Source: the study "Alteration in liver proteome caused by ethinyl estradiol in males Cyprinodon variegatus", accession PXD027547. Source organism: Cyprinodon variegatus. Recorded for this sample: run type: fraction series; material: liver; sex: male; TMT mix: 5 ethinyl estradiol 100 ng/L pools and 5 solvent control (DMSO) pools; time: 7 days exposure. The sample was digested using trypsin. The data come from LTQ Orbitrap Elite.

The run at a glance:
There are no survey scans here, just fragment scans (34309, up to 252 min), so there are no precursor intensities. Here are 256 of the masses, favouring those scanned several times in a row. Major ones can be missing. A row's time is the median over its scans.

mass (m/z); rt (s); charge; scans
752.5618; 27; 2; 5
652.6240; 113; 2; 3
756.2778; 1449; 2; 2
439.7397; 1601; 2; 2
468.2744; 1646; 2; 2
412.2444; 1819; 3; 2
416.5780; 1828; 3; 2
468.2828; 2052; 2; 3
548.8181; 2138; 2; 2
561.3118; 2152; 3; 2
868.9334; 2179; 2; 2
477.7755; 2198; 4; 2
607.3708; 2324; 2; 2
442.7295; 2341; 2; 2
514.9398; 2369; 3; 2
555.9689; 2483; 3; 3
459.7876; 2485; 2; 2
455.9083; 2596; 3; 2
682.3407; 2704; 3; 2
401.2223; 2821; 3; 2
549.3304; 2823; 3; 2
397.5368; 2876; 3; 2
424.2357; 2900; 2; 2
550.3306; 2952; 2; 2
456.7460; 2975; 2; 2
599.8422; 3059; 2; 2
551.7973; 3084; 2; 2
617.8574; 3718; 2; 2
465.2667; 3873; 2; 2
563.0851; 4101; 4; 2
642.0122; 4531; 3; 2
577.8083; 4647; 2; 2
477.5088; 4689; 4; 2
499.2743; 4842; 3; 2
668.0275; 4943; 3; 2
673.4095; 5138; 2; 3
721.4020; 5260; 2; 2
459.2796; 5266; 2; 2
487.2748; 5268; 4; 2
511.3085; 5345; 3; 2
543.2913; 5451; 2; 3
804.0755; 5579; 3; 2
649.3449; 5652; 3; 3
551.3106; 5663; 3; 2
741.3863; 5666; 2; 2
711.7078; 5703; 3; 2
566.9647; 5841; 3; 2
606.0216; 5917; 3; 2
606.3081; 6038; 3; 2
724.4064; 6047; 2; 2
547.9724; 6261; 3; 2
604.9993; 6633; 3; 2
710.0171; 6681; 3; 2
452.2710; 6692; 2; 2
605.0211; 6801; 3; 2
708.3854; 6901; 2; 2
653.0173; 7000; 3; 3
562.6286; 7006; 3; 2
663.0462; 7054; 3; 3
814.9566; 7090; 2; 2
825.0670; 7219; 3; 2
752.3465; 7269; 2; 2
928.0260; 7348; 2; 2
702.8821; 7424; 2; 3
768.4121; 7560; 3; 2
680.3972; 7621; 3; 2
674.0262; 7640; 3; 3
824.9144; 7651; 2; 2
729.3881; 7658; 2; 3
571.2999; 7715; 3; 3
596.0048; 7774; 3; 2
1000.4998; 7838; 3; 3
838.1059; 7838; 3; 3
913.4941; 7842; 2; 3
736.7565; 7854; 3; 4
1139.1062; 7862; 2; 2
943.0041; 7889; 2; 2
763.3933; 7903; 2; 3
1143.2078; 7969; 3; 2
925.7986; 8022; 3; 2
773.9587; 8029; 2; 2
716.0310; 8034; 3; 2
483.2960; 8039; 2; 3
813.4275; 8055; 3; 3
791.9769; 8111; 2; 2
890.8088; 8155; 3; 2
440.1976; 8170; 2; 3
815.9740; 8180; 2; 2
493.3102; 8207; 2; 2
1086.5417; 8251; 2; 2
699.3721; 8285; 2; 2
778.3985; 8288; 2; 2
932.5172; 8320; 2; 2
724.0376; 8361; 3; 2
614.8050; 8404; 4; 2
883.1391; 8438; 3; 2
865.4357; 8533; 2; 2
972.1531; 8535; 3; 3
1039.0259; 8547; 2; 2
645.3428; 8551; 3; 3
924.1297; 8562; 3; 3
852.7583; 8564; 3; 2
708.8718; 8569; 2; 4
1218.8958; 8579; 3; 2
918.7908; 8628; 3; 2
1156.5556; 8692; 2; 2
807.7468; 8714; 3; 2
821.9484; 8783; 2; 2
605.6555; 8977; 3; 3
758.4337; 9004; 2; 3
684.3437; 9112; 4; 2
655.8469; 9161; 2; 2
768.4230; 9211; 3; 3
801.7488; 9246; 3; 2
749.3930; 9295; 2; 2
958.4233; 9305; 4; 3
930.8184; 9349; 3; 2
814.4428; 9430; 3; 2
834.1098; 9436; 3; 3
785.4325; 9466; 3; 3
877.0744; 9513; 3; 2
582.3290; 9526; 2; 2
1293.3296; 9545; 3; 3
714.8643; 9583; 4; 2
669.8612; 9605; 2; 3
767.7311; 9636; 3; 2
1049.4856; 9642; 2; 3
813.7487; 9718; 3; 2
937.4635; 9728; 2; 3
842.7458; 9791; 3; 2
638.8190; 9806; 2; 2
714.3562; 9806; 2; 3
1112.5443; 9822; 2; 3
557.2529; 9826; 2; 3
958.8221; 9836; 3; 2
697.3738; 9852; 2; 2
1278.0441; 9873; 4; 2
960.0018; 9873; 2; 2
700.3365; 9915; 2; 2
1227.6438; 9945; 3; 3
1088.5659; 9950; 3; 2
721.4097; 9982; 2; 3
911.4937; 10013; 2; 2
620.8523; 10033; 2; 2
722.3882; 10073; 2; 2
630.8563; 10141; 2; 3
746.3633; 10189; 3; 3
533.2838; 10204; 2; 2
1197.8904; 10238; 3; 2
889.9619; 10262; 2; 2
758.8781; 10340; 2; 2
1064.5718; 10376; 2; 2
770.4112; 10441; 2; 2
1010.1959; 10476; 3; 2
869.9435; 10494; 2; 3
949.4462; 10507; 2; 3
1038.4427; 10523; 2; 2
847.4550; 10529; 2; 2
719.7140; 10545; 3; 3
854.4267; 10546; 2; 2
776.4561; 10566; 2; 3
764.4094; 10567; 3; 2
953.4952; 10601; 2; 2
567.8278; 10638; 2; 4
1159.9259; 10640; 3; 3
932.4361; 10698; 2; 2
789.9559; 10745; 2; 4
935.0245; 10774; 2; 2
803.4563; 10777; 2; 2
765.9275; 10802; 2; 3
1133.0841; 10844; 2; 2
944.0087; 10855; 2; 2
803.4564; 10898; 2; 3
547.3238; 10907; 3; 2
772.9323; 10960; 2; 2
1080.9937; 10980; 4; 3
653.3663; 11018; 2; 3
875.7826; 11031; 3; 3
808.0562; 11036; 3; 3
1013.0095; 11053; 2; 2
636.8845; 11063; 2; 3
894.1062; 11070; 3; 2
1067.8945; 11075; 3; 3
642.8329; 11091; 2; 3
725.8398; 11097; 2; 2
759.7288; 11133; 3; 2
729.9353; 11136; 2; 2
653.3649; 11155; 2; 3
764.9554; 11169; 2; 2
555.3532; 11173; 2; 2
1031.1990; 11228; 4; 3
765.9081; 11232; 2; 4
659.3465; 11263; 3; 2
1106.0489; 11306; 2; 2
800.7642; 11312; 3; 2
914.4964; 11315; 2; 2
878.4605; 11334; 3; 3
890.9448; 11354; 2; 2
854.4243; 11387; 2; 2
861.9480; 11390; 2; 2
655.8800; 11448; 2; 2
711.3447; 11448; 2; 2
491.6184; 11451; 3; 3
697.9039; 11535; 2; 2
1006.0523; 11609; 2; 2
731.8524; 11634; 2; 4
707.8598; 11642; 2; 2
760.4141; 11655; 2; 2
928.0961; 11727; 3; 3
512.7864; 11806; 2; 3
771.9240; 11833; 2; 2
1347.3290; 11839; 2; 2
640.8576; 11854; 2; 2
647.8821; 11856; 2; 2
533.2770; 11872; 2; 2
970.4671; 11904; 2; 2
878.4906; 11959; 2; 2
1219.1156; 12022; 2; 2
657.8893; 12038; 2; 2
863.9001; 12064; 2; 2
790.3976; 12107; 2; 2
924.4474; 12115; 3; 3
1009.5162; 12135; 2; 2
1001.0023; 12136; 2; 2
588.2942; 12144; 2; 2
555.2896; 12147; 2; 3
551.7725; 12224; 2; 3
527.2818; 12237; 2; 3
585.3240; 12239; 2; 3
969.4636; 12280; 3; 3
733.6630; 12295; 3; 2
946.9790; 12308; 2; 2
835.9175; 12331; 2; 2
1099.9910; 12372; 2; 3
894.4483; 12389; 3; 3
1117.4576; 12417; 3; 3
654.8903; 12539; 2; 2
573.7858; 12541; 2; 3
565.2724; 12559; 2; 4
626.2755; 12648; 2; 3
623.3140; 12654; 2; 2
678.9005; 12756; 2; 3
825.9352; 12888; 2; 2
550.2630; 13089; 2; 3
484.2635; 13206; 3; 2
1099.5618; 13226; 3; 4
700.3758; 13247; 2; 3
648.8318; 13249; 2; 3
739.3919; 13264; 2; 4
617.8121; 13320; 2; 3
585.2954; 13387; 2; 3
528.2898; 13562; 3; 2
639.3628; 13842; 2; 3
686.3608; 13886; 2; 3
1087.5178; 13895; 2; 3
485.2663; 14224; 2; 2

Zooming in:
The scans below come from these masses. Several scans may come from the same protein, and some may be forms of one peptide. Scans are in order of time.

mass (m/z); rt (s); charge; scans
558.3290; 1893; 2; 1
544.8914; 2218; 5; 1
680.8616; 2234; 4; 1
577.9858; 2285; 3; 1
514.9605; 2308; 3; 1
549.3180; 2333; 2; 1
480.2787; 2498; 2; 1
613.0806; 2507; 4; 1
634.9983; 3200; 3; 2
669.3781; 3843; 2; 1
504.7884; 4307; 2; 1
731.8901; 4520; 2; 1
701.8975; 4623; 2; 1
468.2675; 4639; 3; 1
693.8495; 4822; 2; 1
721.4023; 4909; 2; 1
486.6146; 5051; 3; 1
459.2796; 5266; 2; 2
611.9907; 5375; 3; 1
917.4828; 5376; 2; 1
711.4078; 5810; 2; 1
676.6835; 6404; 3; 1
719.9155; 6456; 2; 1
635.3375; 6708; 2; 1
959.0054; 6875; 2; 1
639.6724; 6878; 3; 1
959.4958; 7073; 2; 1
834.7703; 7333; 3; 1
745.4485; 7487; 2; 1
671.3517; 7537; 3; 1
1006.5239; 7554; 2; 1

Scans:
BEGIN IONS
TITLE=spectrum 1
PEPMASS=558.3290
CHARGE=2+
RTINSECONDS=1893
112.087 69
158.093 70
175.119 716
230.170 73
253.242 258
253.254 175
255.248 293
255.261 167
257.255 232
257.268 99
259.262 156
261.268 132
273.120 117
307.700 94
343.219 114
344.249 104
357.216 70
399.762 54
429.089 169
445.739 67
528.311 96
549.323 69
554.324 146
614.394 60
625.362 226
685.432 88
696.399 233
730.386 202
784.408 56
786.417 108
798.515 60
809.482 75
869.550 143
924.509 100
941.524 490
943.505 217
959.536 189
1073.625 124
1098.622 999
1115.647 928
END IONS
Peak assignments: imm R-NH3 at 112.087 | y1-NH3 at 158.093 | y1 at 175.119 | tag ion at 230.170 | y2-NH3 at 273.120 | b5++ at 357.216 | precursor-H2O++ at 549.323 | b3-NH3 at 554.324 | b4-NH3 at 625.362 | b5-NH3 at 696.399 | y7 at 730.386 | b6-NH3 at 809.482 | b7-NH3 at 924.509 | b7 at 941.524 | precursor at 1115.647
Call: [TMT6plex]-RGQAALDR
Match confidence: high

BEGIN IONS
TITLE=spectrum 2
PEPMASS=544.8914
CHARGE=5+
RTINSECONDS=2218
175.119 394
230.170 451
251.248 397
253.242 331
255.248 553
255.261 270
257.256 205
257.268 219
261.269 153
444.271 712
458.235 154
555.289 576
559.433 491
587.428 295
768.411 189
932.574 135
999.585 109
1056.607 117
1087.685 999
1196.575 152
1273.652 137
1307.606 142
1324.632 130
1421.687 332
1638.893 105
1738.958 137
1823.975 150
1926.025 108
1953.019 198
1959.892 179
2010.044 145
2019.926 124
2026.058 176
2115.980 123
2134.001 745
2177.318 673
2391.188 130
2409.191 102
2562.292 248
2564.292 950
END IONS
Peak assignments: y1 at 175.119 | tag ion at 230.170 | y4 at 458.235 | y5 at 555.289 | a1 at 559.433 | b1 at 587.428 | y7 at 768.411 | b5 at 999.585 | b6 at 1056.607 | y12 at 1196.575 | b21++ at 1273.652 | y13-NH3 at 1307.606 | y13 at 1324.632 | y14 at 1421.687 | b12 at 1638.893 | b14 at 1823.975 | b15 at 1953.019 | b16 at 2010.044 | y20-NH3 at 2019.926 | y21-H2O at 2115.980 | y21 at 2134.001
Call: [TMT6plex]-K[TMT6plex]PEGEGSRPQGGQGEGRPPADR
Match confidence: very high

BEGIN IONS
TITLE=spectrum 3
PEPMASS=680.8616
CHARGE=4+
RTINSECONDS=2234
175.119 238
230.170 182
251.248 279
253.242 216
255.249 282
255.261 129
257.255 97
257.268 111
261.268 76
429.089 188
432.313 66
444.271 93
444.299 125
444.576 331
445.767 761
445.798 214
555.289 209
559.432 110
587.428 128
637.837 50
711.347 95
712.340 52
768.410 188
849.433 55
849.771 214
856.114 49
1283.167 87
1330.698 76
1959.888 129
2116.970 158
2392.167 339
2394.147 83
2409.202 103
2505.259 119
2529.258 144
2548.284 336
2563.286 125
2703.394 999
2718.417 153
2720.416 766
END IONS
The same neutral mass as scan 2, in a different charge state and at about the same time. Shared peaks include scan 2's b1, y1, y5 and y7.
Peak assignments: y1 at 175.119 | tag ion at 230.170 | y5 at 555.289 | a1 at 559.432 | b1 at 587.428 | y14++ at 711.347 | y7 at 768.410 | y21-NH3 at 2116.970 | precursor at 2720.416
Call: [TMT6plex]-K[TMT6plex]PEGEGSRPQGGQGEGRPPADR
Match confidence: low

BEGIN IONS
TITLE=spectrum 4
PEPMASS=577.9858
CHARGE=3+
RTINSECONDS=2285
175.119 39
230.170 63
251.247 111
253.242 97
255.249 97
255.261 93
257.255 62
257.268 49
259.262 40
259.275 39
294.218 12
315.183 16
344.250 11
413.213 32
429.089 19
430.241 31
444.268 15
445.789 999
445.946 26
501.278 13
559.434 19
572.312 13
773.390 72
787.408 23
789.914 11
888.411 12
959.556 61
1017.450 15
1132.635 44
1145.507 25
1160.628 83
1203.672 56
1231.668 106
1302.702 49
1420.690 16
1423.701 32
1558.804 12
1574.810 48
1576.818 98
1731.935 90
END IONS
Peak assignments: y1 at 175.119 | tag ion at 230.170 | b1++ at 294.218 | y4-NH3 at 413.213 | y4 at 430.241 | y5 at 501.278 | a1 at 559.434 | y6 at 572.312 | y9 at 773.390 | y10 at 888.411 | b4 at 959.556 | y11 at 1017.450 | a7 at 1132.635 | y12 at 1145.507 | b7 at 1160.628 | a8 at 1203.672 | b8 at 1231.668 | b9 at 1302.702 | precursor at 1731.935
Call: [TMT6plex]-K[TMT6plex]QEDGGSAAPSAR
Match confidence: very high

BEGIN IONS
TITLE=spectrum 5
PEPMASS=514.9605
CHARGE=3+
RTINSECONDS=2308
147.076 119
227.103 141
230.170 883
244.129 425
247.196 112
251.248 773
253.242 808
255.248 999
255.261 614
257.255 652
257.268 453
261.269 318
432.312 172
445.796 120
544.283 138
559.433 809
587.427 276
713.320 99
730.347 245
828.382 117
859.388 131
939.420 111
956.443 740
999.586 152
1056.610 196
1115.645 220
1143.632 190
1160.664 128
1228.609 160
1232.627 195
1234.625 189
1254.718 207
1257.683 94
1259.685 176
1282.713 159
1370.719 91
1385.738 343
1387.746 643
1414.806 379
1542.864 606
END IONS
Against scan 2, this peptide measures about 1177.56 Da lighter. Shared peaks include scan 2's b1, b5 and b6. Moved by the same mass: that scan's y13 to 147.076 (y1 here), y14 to 244.129 (y2 here), y21 to 956.443 (y9 here).
Peak assignments: y1 at 147.076 | y2-NH3 at 227.103 | tag ion at 230.170 | y2 at 244.129 | y5 at 544.283 | a1 at 559.433 | b1 at 587.427 | y7-NH3 at 713.320 | y7 at 730.347 | y8 at 859.388 | y9-NH3 at 939.420 | y9 at 956.443 | b5 at 999.586 | b6 at 1056.610 | a7 at 1115.645 | b7 at 1143.632 | b8-NH3 at 1282.713 | precursor at 1542.864
Call: [TMT6plex]-K[TMT6plex]PEGEGSRPQ
Match confidence: very high

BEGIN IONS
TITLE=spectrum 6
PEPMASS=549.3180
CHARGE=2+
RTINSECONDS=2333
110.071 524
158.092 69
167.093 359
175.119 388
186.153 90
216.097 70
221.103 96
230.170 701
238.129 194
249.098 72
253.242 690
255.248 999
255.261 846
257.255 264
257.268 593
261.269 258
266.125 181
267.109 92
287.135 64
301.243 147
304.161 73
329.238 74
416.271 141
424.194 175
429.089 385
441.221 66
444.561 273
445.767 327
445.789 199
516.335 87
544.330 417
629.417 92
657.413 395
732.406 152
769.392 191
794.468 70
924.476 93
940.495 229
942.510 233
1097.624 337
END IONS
Peak assignments: imm H at 110.071 | y1-NH3 at 158.092 | y1 at 175.119 | tag ion at 230.170 | y2-NH3 at 287.135 | a1 at 301.243 | y2 at 304.161 | b1 at 329.238 | b2 at 416.271 | y3-NH3 at 424.194 | y3 at 441.221 | a3 at 516.335 | b3 at 544.330 | a4 at 629.417 | b4 at 657.413 | y6 at 769.392 | b5 at 794.468 | precursor at 1097.624
Call: [TMT6plex]-VSQLHER
Match confidence: high

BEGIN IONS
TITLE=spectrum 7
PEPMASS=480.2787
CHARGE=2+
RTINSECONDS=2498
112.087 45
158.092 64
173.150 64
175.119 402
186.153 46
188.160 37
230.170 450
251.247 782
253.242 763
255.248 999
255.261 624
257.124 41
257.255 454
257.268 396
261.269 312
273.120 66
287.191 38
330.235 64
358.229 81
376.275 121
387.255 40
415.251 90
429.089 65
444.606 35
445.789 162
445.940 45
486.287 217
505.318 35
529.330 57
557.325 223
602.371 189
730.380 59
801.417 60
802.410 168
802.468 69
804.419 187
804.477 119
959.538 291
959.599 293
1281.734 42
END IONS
Peak assignments: imm R-NH3 at 112.087 | y1-NH3 at 158.092 | y1 at 175.119 | tag ion at 230.170 | y2-NH3 at 273.120 | b1 at 287.191 | a2 at 387.255 | b2 at 415.251 | b3 at 486.287 | a4 at 529.330 | b4 at 557.325
Call: [TMT6plex]-GQAALDR
Match confidence: high

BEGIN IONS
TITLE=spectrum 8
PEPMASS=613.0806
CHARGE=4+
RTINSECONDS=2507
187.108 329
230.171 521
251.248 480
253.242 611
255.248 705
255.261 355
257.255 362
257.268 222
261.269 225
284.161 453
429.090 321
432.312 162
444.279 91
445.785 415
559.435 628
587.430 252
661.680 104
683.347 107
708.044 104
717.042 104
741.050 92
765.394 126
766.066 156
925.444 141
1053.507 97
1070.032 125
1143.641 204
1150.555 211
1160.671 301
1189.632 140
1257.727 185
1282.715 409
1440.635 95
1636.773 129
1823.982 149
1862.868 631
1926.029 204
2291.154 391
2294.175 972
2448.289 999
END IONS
Relative to scan 2, this peptide measures about 271.13 Da lighter. The peaks in common include that scan's b1 and b14. Moved by the same mass: scan 2's y4 to 187.108 (y2 here), y5 to 284.161 (y3 here), y12 to 925.444 (y10 here), y13 to 1053.507 (y11 here), y14 to 1150.555 (y12 here).
Peak assignments: y2 at 187.108 | tag ion at 230.171 | y3 at 284.161 | a1 at 559.435 | b1 at 587.430 | y7 at 683.347 | y10 at 925.444 | y11 at 1053.507 | b7 at 1143.641 | y12 at 1150.555 | b8-NH3 at 1282.715 | y17 at 1636.773 | b14 at 1823.982 | y19 at 1862.868
Call: [TMT6plex]-K[TMT6plex]PEGEGSRPQGGQGEGRPPA
Match confidence: very high

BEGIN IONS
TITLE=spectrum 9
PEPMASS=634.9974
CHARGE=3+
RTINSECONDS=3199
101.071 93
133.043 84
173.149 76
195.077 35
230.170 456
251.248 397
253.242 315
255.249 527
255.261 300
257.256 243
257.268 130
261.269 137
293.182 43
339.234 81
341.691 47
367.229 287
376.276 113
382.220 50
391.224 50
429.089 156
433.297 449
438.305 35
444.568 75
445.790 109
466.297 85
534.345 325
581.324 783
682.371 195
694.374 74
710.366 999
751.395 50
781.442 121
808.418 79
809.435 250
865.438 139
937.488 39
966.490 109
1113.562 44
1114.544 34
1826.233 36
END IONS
Peak assignments: imm Q at 101.071 | imm C(cam) at 133.043 | tag ion at 230.170 | a1 at 339.234 | b1 at 367.229 | y1 at 376.276 | y2 at 433.297 | a2 at 438.305 | b2 at 466.297 | y3 at 534.345 | b3 at 581.324 | a4 at 682.371 | y4 at 694.374 | b4 at 710.366 | y5 at 751.395 | a5 at 781.442 | y6 at 808.418 | b5 at 809.435 | y7 at 865.438 | b6 at 937.488 | y8 at 966.490
Call: [TMT6plex]-HVDEVQTGGGC[Carbamidomethyl]TGK[TMT6plex]
Match confidence: very high

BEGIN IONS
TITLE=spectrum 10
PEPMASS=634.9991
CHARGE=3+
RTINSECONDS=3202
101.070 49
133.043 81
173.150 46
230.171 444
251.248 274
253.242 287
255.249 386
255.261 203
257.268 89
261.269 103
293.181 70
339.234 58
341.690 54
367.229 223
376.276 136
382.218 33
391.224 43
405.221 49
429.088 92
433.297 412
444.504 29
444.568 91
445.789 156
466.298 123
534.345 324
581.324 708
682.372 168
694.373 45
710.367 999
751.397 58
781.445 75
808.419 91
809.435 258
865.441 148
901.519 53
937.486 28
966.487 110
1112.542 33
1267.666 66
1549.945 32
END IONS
The same precursor as scan 9 and at about the same time. Recurring here: that scan's y1, y2, y3, y4, y5, y6, y7 and y8.
Peak assignments: imm Q at 101.070 | imm C(cam) at 133.043 | tag ion at 230.171 | a1 at 339.234 | b1 at 367.229 | y1 at 376.276 | b5++ at 405.221 | y2 at 433.297 | b2 at 466.298 | y3 at 534.345 | b3 at 581.324 | a4 at 682.372 | y4 at 694.373 | b4 at 710.367 | y5 at 751.397 | a5 at 781.445 | y6 at 808.419 | b5 at 809.435 | y7 at 865.441 | b6 at 937.486 | y8 at 966.487
Call: [TMT6plex]-HVDEVQTGGGC[Carbamidomethyl]TGK[TMT6plex]
Match confidence: very high

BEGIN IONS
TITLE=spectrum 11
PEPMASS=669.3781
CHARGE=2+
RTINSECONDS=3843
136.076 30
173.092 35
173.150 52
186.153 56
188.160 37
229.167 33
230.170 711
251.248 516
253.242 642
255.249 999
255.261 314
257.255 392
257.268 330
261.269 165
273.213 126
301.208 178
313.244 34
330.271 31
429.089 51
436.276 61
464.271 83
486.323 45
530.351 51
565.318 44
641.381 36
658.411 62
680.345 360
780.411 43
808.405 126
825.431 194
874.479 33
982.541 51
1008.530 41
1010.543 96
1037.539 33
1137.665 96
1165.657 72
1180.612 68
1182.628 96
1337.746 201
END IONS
Peak assignments: imm Y at 136.076 | y2 at 173.092 | tag ion at 230.170 | a1 at 273.213 | b1 at 301.208 | a2 at 436.276 | b2 at 464.271 | y3 at 530.351 | b3 at 565.318 | y4-NH3 at 641.381 | y4 at 658.411 | b4 at 680.345 | a5 at 780.411 | b5 at 808.405 | y6 at 874.479 | y7 at 1037.539 | a6 at 1137.665 | b6 at 1165.657 | precursor at 1337.746
Call: [TMT6plex]-AYTDQK[TMT6plex]PG
Match confidence: very high

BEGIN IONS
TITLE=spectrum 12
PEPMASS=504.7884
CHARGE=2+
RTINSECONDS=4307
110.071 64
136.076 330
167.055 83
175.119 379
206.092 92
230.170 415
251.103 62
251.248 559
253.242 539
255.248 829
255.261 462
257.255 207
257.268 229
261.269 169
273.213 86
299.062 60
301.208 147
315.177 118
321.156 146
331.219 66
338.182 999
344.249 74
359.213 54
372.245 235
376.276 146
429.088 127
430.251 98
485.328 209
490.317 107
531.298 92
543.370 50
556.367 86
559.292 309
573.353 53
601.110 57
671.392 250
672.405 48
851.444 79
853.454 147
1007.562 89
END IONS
Peak assignments: imm Y at 136.076 | y1 at 175.119 | tag ion at 230.170 | a1 at 273.213 | b1 at 301.208 | y2-NH3 at 321.156 | y2 at 338.182 | a2 at 344.249 | b2 at 372.245 | b3 at 485.328 | b4 at 556.367 | b5 at 671.392
Call: [TMT6plex]-AALADYR
Match confidence: high

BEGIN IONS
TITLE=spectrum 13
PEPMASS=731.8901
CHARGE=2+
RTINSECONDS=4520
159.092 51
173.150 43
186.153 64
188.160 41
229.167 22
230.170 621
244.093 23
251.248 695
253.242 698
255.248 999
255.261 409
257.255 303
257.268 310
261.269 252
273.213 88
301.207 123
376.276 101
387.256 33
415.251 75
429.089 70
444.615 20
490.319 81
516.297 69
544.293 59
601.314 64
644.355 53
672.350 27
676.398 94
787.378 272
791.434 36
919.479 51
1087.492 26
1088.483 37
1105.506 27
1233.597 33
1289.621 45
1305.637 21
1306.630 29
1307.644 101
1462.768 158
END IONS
Peak assignments: imm W at 159.092 | tag ion at 230.170 | a1 at 273.213 | b1 at 301.207 | y1 at 376.276 | a2 at 387.256 | b2 at 415.251 | y2 at 490.319 | a3 at 516.297 | b3 at 544.293 | b4 at 601.314 | a5 at 644.355 | b5 at 672.350 | y3 at 676.398 | b6 at 787.378 | y6 at 919.479 | b8 at 1087.492 | precursor at 1462.768
Call: [TMT6plex]-ANEGADWNK[TMT6plex]
Match confidence: very high

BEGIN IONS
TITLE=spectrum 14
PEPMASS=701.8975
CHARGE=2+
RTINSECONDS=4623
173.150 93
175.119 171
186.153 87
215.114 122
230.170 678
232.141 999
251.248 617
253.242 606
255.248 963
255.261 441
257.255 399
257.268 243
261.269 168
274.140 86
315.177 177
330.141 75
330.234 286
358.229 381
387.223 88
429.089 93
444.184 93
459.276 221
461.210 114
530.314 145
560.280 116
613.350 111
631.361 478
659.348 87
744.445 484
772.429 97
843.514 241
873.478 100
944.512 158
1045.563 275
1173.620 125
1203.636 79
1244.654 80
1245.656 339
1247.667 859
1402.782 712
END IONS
Peak assignments: y1 at 175.119 | y2-NH3 at 215.114 | tag ion at 230.170 | y2 at 232.141 | int TAT at 274.140 | y3-NH3 at 330.141 | a1 at 330.234 | b1 at 358.229 | int TATL at 387.223 | y5-NH3 at 444.184 | b2 at 459.276 | y5 at 461.210 | b3 at 530.314 | y6 at 560.280 | b4-H2O at 613.350 | b4 at 631.361 | y7 at 659.348 | b5 at 744.445 | y8 at 772.429 | b6 at 843.514 | y9 at 873.478 | y10 at 944.512 | y11 at 1045.563 | precursor at 1402.782
Call: [TMT6plex]-QTATLVVGGDGR
Match confidence: very high

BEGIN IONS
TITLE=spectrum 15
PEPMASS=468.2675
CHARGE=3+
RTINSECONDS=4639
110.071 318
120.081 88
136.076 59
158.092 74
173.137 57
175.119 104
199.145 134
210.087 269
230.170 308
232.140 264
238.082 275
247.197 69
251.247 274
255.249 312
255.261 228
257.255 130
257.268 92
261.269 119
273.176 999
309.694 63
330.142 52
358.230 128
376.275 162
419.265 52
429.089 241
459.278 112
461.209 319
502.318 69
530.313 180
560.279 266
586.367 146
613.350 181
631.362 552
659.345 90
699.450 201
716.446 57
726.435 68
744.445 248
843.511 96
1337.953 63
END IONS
The same neutral mass as scan 14, at another charge and at about the same time. Shared peaks include scan 14's b4, b5, b6, y1, y2, y5, y6 and y7.
Peak assignments: y1-NH3 at 158.092 | y1 at 175.119 | tag ion at 230.170 | y2 at 232.140 | y3-NH3 at 330.142 | b1 at 358.230 | b2 at 459.278 | y5 at 461.209 | a3 at 502.318 | b3 at 530.313 | y6 at 560.279 | b4-H2O at 613.350 | b4 at 631.362 | y7 at 659.345 | a5 at 716.446 | b5-H2O at 726.435 | b5 at 744.445 | b6 at 843.511
Call: [TMT6plex]-QTATLVVGGDGR
Match confidence: very high

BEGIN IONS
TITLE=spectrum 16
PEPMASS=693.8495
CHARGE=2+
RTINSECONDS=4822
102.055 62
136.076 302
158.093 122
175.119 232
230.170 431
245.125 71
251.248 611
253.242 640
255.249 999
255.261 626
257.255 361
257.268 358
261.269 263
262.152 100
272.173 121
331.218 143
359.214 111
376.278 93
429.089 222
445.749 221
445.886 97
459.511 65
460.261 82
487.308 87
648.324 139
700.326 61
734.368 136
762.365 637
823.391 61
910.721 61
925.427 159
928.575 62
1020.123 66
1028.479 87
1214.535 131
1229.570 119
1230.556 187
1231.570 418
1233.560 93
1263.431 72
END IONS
Peak assignments: imm E at 102.055 | imm Y at 136.076 | y1-NH3 at 158.093 | y1 at 175.119 | tag ion at 230.170 | y2-NH3 at 245.125 | y2 at 262.152 | a1 at 331.218 | b1 at 359.214 | b2 at 460.261 | b4 at 648.324 | a5 at 734.368 | b5 at 762.365 | b6 at 925.427 | y9 at 1028.479
Call: [TMT6plex]-ETMGNYISSR
Match confidence: very high

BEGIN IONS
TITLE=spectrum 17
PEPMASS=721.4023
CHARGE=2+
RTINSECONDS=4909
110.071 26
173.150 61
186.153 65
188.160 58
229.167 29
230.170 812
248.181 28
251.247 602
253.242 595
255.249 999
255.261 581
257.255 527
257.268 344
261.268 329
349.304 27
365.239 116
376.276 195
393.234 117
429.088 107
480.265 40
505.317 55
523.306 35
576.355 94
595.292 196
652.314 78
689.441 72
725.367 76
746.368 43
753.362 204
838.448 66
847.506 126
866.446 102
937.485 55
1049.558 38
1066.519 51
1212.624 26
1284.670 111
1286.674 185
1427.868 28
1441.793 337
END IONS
Peak assignments: tag ion at 230.170 | a1 at 365.239 | y1 at 376.276 | b1 at 393.234 | b2 at 480.265 | y2 at 505.317 | y3 at 576.355 | b3 at 595.292 | b4 at 652.314 | y4 at 689.441 | a5 at 725.367 | b5 at 753.362 | a6 at 838.448 | y6 at 847.506 | b6 at 866.446 | b7 at 937.485 | y8 at 1049.558 | b8 at 1066.519 | precursor at 1441.793
Call: [TMT6plex]-YSDGTLAEK[TMT6plex]
Match confidence: very high

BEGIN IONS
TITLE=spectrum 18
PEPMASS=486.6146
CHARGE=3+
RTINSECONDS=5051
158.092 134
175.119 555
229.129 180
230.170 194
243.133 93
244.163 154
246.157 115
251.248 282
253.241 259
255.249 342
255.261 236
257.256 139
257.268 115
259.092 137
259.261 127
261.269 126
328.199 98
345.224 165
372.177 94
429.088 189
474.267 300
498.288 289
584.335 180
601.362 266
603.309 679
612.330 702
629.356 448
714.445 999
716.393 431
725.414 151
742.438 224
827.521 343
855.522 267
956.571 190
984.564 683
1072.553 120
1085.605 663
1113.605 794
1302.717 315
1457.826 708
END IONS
Peak assignments: y1-NH3 at 158.092 | y1 at 175.119 | y2-NH3 at 229.129 | tag ion at 230.170 | int LE at 243.133 | y2 at 246.157 | int EE at 259.092 | y3-NH3 at 328.199 | y3 at 345.224 | int LEE at 372.177 | y4 at 474.267 | b2-NH3 at 498.288 | a3 at 601.362 | y5 at 603.309 | b3-NH3 at 612.330 | b3 at 629.356 | a4 at 714.445 | y6 at 716.393 | b4-NH3 at 725.414 | b4 at 742.438 | b5 at 855.522 | a6 at 956.571 | b6 at 984.564 | y9 at 1072.553 | b7 at 1113.605 | precursor at 1457.826
Call: [TMT6plex]-RENLLEEVAR
Match confidence: very high

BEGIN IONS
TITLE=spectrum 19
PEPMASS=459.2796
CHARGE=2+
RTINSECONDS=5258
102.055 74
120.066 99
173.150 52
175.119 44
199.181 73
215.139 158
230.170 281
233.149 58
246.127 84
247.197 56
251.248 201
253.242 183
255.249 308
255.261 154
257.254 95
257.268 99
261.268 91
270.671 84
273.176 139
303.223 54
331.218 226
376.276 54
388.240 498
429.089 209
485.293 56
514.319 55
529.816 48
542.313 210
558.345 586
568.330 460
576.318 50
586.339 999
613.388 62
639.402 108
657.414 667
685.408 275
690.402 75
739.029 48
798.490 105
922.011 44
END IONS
Peak assignments: y1-H2O at 102.055 | y1 at 120.066 | y2-H2O at 215.139 | tag ion at 230.170 | y2 at 233.149 | a1 at 303.223 | b1 at 331.218 | b2 at 388.240 | b3 at 485.293 | a4 at 558.345 | b4-H2O at 568.330 | b4 at 586.339 | a5 at 657.414 | b5 at 685.408 | b6 at 798.490
Call: [TMT6plex]-TGPTVIT
Match confidence: very high

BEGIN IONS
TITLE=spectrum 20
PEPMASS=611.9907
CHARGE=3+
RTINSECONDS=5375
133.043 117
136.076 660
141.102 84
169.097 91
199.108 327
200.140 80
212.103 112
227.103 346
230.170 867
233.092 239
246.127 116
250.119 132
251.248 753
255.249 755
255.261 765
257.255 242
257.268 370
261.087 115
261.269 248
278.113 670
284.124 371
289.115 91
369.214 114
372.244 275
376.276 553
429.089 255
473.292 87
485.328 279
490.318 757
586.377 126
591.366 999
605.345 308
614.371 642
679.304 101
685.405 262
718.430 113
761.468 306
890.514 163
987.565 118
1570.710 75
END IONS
Peak assignments: imm Y at 136.076 | int GGP at 212.103 | tag ion at 230.170 | a2 at 250.119 | b2-NH3 at 261.087 | b2 at 278.113 | int PEG at 284.124 | int SSGG at 289.115 | y1 at 376.276 | y2-NH3 at 473.292 | y2 at 490.318 | y3 at 591.366 | b7 at 679.304 | y5 at 761.468 | y6 at 890.514 | y7 at 987.565
Call: YNISSGGPAPEGITNK[TMT6plex]
Match confidence: very high

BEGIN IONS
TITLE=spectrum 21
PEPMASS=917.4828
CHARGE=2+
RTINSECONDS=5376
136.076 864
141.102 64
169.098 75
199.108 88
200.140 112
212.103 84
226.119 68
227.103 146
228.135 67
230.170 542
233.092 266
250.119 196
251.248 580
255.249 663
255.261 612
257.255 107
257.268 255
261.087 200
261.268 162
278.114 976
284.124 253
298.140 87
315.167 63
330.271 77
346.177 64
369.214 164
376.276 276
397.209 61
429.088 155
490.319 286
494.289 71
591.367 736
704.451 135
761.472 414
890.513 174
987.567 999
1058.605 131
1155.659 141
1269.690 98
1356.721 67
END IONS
Same neutral mass as scan 20, in a different charge state and at about the same time. Shared peaks include that scan's b2, y1, y2, y3, y5, y6 and y7.
Peak assignments: imm Y at 136.076 | int PA-CO at 141.102 | int PA at 169.098 | int PE-CO at 199.108 | int NI-CO at 200.140 | int GGP at 212.103 | int GPA at 226.119 | int PE at 227.103 | int NI at 228.135 | tag ion at 230.170 | a2 at 250.119 | b2-NH3 at 261.087 | b2 at 278.114 | int PEG at 284.124 | int APE at 298.140 | int NIS at 315.167 | y1 at 376.276 | int PEGI at 397.209 | y2 at 490.319 | y3 at 591.367 | y4 at 704.451 | y5 at 761.472 | y6 at 890.513 | y7 at 987.567 | y8 at 1058.605 | y9 at 1155.659 | y11 at 1269.690 | y12 at 1356.721
Call: YNISSGGPAPEGITNK[TMT6plex]
Match confidence: very high

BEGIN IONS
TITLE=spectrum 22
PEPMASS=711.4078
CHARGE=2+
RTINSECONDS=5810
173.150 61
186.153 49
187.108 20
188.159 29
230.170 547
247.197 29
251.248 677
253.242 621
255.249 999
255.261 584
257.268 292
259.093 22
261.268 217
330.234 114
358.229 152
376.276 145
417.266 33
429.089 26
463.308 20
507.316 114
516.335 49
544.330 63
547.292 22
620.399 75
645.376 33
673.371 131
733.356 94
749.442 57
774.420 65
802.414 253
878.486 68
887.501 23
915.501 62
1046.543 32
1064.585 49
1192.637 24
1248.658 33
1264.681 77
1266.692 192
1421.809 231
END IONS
Peak assignments: tag ion at 230.170 | a1 at 330.234 | b1 at 358.229 | y1 at 376.276 | a2 at 417.266 | y2 at 507.316 | a3 at 516.335 | b3 at 544.330 | y3 at 620.399 | a4 at 645.376 | b4 at 673.371 | y4 at 749.442 | a5 at 774.420 | b5 at 802.414 | y5 at 878.486 | a6 at 887.501 | b6 at 915.501 | b7 at 1046.543 | y7 at 1064.585 | precursor at 1421.809
Call: [TMT6plex]-QSVEEIMK[TMT6plex]
Match confidence: very high

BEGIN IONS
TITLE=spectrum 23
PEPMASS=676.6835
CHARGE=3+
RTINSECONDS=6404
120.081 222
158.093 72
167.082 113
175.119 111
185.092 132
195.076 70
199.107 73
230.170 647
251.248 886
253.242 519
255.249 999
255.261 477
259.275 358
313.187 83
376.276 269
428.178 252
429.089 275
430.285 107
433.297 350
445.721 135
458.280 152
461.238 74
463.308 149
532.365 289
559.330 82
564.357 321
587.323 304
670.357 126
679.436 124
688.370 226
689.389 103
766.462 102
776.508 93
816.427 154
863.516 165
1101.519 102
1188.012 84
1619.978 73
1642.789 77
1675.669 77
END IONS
Peak assignments: imm F at 120.081 | tag ion at 230.170 | y1 at 376.276 | a2 at 430.285 | y2 at 433.297 | b2 at 458.280 | y3 at 532.365 | a3 at 559.330 | b3 at 587.323 | b4-H2O at 670.357 | y4 at 679.436 | b4 at 688.370 | y5 at 766.462 | b5 at 816.427 | y6 at 863.516 | b8-CH4SO at 1101.519
Call: [TMT6plex]-DLETQM[Oxidation]SDPSFVGK[TMT6plex]
Match confidence: very high

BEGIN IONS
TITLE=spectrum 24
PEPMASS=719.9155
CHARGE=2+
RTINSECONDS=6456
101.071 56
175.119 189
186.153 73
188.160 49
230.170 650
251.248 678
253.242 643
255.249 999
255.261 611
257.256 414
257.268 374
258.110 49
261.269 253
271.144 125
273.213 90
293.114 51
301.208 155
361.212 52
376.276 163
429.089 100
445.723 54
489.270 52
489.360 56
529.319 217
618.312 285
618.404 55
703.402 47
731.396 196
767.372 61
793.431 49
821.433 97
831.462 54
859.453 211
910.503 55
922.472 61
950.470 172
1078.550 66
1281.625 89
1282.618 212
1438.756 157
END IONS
Peak assignments: tag ion at 230.170 | a1 at 273.213 | b1 at 301.208 | y1 at 376.276 | y2 at 489.360 | b3 at 529.319 | y3 at 618.404 | a5 at 793.431 | b5 at 821.433 | y5 at 910.503 | a6 at 922.472 | b6 at 950.470
Call: [TMT6plex]-ALDYEEIK[TMT6plex]
Match confidence: high

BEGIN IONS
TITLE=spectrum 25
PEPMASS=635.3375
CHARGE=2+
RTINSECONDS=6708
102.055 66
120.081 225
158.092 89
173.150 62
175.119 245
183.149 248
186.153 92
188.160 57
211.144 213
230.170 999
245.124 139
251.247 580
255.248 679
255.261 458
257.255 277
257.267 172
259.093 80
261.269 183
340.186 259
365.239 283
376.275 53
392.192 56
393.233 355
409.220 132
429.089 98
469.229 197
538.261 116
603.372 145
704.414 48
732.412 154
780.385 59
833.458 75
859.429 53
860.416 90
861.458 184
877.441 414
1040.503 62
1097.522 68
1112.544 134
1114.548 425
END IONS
Peak assignments: imm E at 102.055 | imm F at 120.081 | y1-NH3 at 158.092 | y1 at 175.119 | tag ion at 230.170 | y2-NH3 at 245.124 | int PLE at 340.186 | a1 at 365.239 | y3-NH3 at 392.192 | b1 at 393.233 | y3 at 409.220 | int PLEE at 469.229 | y4 at 538.261 | b3 at 603.372 | a4 at 704.414 | b4 at 732.412 | y6 at 780.385 | a5 at 833.458 | y7-H2O at 859.429 | y7-NH3 at 860.416 | b5 at 861.458 | y7 at 877.441
Call: [TMT6plex]-YPLEEFSR
Match confidence: very high

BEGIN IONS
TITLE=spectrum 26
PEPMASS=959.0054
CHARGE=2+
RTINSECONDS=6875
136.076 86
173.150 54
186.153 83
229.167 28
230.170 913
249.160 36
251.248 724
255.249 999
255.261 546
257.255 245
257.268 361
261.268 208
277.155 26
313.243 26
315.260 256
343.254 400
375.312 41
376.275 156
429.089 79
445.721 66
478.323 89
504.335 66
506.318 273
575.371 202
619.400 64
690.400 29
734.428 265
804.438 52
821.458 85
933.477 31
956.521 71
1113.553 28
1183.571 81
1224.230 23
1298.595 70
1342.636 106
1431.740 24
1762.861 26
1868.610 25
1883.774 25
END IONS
Peak assignments: imm Y at 136.076 | tag ion at 230.170 | a1 at 315.260 | b1 at 343.254 | y1 at 376.275 | a2 at 478.323 | y2 at 504.335 | b2 at 506.318 | y3 at 575.371 | b3 at 619.400 | y4 at 690.400 | b4 at 734.428 | y5 at 804.438 | b5 at 821.458 | y6 at 933.477 | b7 at 1113.553 | y8 at 1183.571 | y9 at 1298.595 | b9 at 1342.636
Call: [TMT6plex]-LYIDSYENDAQK[TMT6plex]
Match confidence: very high

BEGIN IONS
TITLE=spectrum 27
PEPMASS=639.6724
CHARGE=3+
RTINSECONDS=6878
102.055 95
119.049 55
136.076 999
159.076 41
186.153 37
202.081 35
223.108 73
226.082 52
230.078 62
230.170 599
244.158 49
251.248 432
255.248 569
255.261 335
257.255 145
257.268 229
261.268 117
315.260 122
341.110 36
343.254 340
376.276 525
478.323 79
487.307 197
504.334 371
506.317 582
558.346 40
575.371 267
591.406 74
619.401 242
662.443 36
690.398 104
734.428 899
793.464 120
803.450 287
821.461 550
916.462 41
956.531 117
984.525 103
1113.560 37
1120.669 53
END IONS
Same neutral mass as scan 26, at another charge and at about the same time. Shared peaks include that scan's b3, b4, b5, b7, y1, y2, y3 and y4.
Peak assignments: imm E at 102.055 | imm Y at 136.076 | int ND-CO at 202.081 | int ND at 230.078 | tag ion at 230.170 | y2-NH3++ at 244.158 | a1 at 315.260 | b1 at 343.254 | y1 at 376.276 | a2 at 478.323 | y2-NH3 at 487.307 | y2 at 504.334 | b2 at 506.317 | y3-NH3 at 558.346 | y3 at 575.371 | a3 at 591.406 | b3 at 619.401 | y4 at 690.398 | b4 at 734.428 | a5 at 793.464 | b5-H2O at 803.450 | b5 at 821.461 | y6-NH3 at 916.462 | a6 at 956.531 | b6 at 984.525 | b7 at 1113.560
Call: [TMT6plex]-LYIDSYENDAQK[TMT6plex]
Match confidence: very high

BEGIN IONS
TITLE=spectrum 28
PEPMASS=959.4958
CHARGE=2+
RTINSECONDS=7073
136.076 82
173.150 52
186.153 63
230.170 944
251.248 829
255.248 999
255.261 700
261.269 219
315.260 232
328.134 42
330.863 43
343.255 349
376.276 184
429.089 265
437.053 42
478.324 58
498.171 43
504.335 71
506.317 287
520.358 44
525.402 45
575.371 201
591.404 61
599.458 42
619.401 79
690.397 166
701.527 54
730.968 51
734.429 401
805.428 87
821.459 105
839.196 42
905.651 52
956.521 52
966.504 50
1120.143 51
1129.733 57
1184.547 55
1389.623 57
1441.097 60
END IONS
Against scan 26, the neutral mass is about 0.98 Da heavier. Recurring here: that scan's b2, b3, b4, b5, y1, y2, y3 and y4. Shifted by that mass: that scan's y5 to 805.428.
Peak assignments: imm Y at 136.076 | tag ion at 230.170 | a1 at 315.260 | b1 at 343.255 | y1 at 376.276 | a2 at 478.324 | y2 at 504.335 | b2 at 506.317 | y3 at 575.371 | a3 at 591.404 | b3 at 619.401 | y4 at 690.397 | b4 at 734.429 | y5 at 805.428 | b5 at 821.459 | b6-H2O at 966.504
Call: [TMT6plex]-LYIDSYEN[Deamidated]DAQK[TMT6plex]
Match confidence: high

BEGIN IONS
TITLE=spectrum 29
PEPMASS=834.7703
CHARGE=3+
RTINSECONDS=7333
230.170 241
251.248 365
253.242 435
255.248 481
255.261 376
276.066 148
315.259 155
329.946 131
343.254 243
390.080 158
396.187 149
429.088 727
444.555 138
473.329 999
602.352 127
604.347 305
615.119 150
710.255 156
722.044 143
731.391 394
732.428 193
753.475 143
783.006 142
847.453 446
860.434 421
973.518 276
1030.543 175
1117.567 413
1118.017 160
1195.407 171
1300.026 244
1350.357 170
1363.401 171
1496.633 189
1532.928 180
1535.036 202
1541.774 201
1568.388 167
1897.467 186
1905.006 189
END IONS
Peak assignments: tag ion at 230.170 | a1 at 315.259 | b1 at 343.254 | y2 at 473.329 | b3 at 602.352 | b4 at 731.391 | y4 at 732.428 | b5 at 860.434 | b6 at 973.518 | b7 at 1030.543 | b8 at 1117.567
Call: [TMT6plex]-IVC[Carbamidomethyl]EELGSPANSAVNC[Carbamidomethyl]VPK[TMT6plex]
Match confidence: high

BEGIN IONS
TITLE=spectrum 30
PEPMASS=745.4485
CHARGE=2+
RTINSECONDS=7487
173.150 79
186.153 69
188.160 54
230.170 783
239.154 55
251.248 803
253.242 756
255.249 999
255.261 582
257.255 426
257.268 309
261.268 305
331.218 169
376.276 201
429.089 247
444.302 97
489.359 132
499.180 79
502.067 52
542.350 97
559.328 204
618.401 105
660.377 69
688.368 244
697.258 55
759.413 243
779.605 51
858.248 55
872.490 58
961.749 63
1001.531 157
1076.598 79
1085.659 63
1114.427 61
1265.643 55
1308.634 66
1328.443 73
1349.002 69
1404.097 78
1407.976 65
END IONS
Peak assignments: tag ion at 230.170 | b1 at 331.218 | y1 at 376.276 | b2 at 444.302 | y2 at 489.359 | b3 at 559.328 | y3 at 618.401 | a4 at 660.377 | b4 at 688.368 | b5 at 759.413 | b6 at 872.490 | b7 at 1001.531
Call: [TMT6plex]-TLDEALEIK[TMT6plex]
Match confidence: very high

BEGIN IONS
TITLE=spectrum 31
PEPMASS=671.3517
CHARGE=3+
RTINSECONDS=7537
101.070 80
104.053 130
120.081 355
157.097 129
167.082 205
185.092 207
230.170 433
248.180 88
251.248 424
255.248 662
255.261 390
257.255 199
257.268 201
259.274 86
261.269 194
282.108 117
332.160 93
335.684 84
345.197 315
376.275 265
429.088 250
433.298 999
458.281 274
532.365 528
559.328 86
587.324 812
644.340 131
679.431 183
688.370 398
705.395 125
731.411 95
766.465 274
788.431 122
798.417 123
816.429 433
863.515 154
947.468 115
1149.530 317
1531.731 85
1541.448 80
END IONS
Against scan 23, the neutral mass is about 16.00 Da lighter. Recurring here: scan 23's b4, b5, y1, y2, y3, y4, y5 and y6.
Peak assignments: imm Q at 101.070 | imm M at 104.053 | imm F at 120.081 | int VG at 157.097 | int PS-H2O at 167.082 | int PS at 185.092 | tag ion at 230.170 | int PSF at 332.160 | b1 at 345.197 | y1 at 376.275 | y2 at 433.298 | b2 at 458.281 | y3 at 532.365 | a3 at 559.328 | b3 at 587.324 | y4 at 679.431 | b4 at 688.370 | y5 at 766.465 | a5 at 788.431 | b5-H2O at 798.417 | b5 at 816.429 | y6 at 863.515 | b6 at 947.468 | b8 at 1149.530
Call: [TMT6plex]-DLETQMSDPSFVGK[TMT6plex]
Match confidence: very high

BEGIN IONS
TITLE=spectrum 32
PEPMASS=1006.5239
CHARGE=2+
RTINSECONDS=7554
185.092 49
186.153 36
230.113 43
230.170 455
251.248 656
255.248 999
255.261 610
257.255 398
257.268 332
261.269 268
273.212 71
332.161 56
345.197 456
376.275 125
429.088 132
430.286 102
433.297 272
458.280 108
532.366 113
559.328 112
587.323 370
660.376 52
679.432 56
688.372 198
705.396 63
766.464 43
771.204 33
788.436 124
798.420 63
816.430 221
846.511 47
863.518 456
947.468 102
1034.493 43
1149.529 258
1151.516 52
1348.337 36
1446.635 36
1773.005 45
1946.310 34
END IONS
The same neutral mass as scan 31, in a different charge state and at about the same time. Recurring here: scan 31's b6, b8, y1, y2, y3, y4, y5 and y6.
Peak assignments: int PS at 185.092 | int TQ at 230.113 | tag ion at 230.170 | int PSF at 332.161 | b1 at 345.197 | y1 at 376.275 | a2 at 430.286 | y2 at 433.297 | b2 at 458.280 | y3 at 532.366 | a3 at 559.328 | b3 at 587.323 | a4 at 660.376 | y4 at 679.432 | b4 at 688.372 | y5 at 766.464 | a5 at 788.436 | b5-H2O at 798.420 | b5 at 816.430 | y6 at 863.518 | b6 at 947.468 | b7 at 1034.493 | b8 at 1149.529
Call: [TMT6plex]-DLETQMSDPSFVGK[TMT6plex]
Match confidence: very high

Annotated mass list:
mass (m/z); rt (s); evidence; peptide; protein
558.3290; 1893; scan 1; [TMT6plex]-RGQAALDR; Large ribosomal subunit protein uL13 (A0A3Q2GHB8)
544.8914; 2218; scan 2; [TMT6plex]-K[TMT6plex]PEGEGSRPQGGQGEGRPPADR; SERPINE1 mRNA binding protein 1a (A0A3Q2FRG1)
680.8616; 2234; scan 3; [TMT6plex]-K[TMT6plex]PEGEGSRPQGGQGEGRPPADR (uncertain); SERPINE1 mRNA binding protein 1a (A0A3Q2FRG1), if the peptide is right
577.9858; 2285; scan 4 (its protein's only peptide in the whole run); [TMT6plex]-K[TMT6plex]QEDGGSAAPSAR; Vasodilator-stimulated phosphoprotein (A0A3Q2DZZ7) (rests on one peptide)
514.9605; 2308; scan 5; [TMT6plex]-K[TMT6plex]PEGEGSRPQ; SERPINE1 mRNA binding protein 1a (A0A3Q2FRG1)
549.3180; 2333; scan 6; [TMT6plex]-VSQLHER; Phosphoglucomutase 1 (A0A3Q2CA10)
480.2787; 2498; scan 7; [TMT6plex]-GQAALDR; Large ribosomal subunit protein uL13 (A0A3Q2GHB8)
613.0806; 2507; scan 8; [TMT6plex]-K[TMT6plex]PEGEGSRPQGGQGEGRPPA; SERPINE1 mRNA binding protein 1a (A0A3Q2FRG1)
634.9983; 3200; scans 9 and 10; [TMT6plex]-HVDEVQTGGGC[Carbamidomethyl]TGK[TMT6plex]; 4-aminobutyrate aminotransferase (A0A3Q2EGD5)
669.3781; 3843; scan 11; [TMT6plex]-AYTDQK[TMT6plex]PG; Phosphoglucomutase 1 (A0A3Q2CA10)
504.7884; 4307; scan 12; [TMT6plex]-AALADYR; Iron-sulfur cluster assembly enzyme b (A0A3Q2G5T2)
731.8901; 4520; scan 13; [TMT6plex]-ANEGADWNK[TMT6plex]; SERPINE1 mRNA binding protein 1a (A0A3Q2FRG1)
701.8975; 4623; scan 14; [TMT6plex]-QTATLVVGGDGR; Phosphoglucomutase 1 (A0A3Q2CA10)
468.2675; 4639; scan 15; [TMT6plex]-QTATLVVGGDGR; Phosphoglucomutase 1 (A0A3Q2CA10)
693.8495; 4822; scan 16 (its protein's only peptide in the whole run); [TMT6plex]-ETMGNYISSR; Epithelial cell adhesion molecule (A0A3Q2GPV6) (rests on one peptide)
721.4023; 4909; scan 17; [TMT6plex]-YSDGTLAEK[TMT6plex]; DSG2
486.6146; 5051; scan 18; [TMT6plex]-RENLLEEVAR; 4-aminobutyrate aminotransferase (A0A3Q2EGD5)
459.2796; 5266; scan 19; [TMT6plex]-TGPTVIT; Phosphoglucomutase 1 (A0A3Q2CA10)
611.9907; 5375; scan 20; YNISSGGPAPEGITNK[TMT6plex]; Phosphoglucomutase 1 (A0A3Q2CA10)
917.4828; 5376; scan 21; YNISSGGPAPEGITNK[TMT6plex]; Phosphoglucomutase 1 (A0A3Q2CA10)
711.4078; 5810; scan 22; [TMT6plex]-QSVEEIMK[TMT6plex]; Phosphoglucomutase 1 (A0A3Q2CA10)
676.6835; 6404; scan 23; [TMT6plex]-DLETQM[Oxidation]SDPSFVGK[TMT6plex]; Phosphoglucomutase 1 (A0A3Q2CA10)
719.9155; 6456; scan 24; [TMT6plex]-ALDYEEIK[TMT6plex]; DSG2
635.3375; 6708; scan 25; [TMT6plex]-YPLEEFSR; 4-aminobutyrate aminotransferase (A0A3Q2EGD5)
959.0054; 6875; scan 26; [TMT6plex]-LYIDSYENDAQK[TMT6plex]; Phosphoglucomutase 1 (A0A3Q2CA10)
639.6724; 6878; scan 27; [TMT6plex]-LYIDSYENDAQK[TMT6plex]; Phosphoglucomutase 1 (A0A3Q2CA10)
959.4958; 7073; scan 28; [TMT6plex]-LYIDSYEN[Deamidated]DAQK[TMT6plex]; Phosphoglucomutase 1 (A0A3Q2CA10)
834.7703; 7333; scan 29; [TMT6plex]-IVC[Carbamidomethyl]EELGSPANSAVNC[Carbamidomethyl]VPK[TMT6plex]; Phosphoglucomutase 1 (A0A3Q2CA10)
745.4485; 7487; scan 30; [TMT6plex]-TLDEALEIK[TMT6plex]; Iron-sulfur cluster assembly enzyme b (A0A3Q2G5T2)
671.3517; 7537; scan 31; [TMT6plex]-DLETQMSDPSFVGK[TMT6plex]; Phosphoglucomutase 1 (A0A3Q2CA10)
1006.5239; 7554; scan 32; [TMT6plex]-DLETQMSDPSFVGK[TMT6plex]; Phosphoglucomutase 1 (A0A3Q2CA10)

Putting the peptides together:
- Scans 1 and 7: 2 peptides of Large ribosomal subunit protein uL13 (A0A3Q2GHB8). These scans cover residues 74-81 of its 183 residues.
- Scans 2, 5, 8 and 13: 4 peptides of SERPINE1 mRNA binding protein 1a (A0A3Q2FRG1). These scans cover residues 96-117 and 282-290 of its 392 residues. Scan 3 may belong here too.
- Scans 6, 11, 14, 15, 19, 20, 21, 22, 23, 26, 27, 28, 29, 31 and 32: 9 peptides of Phosphoglucomutase 1 (A0A3Q2CA10). These scans cover residues 11-18, 53-64, 131-146, 235-253, 406-413, 443-456, 515-526, 545-551 and 555-561 of its 561 residues.
- Scans 9, 10, 18 and 25: 3 peptides of 4-aminobutyrate aminotransferase (A0A3Q2EGD5). These scans cover residues 70-77, 141-154 and 218-227 of its 317 residues.
- Scans 12 and 30: 2 peptides of Iron-sulfur cluster assembly enzyme b (A0A3Q2G5T2). These scans cover residues 109-117 and 144-150 of its 165 residues.
- Scans 17 and 24: 2 peptides of Desmoglein-2-like (DSG2, A0A3Q2EIL3). These scans cover residues 116-124 and 319-326 of its 1093 residues.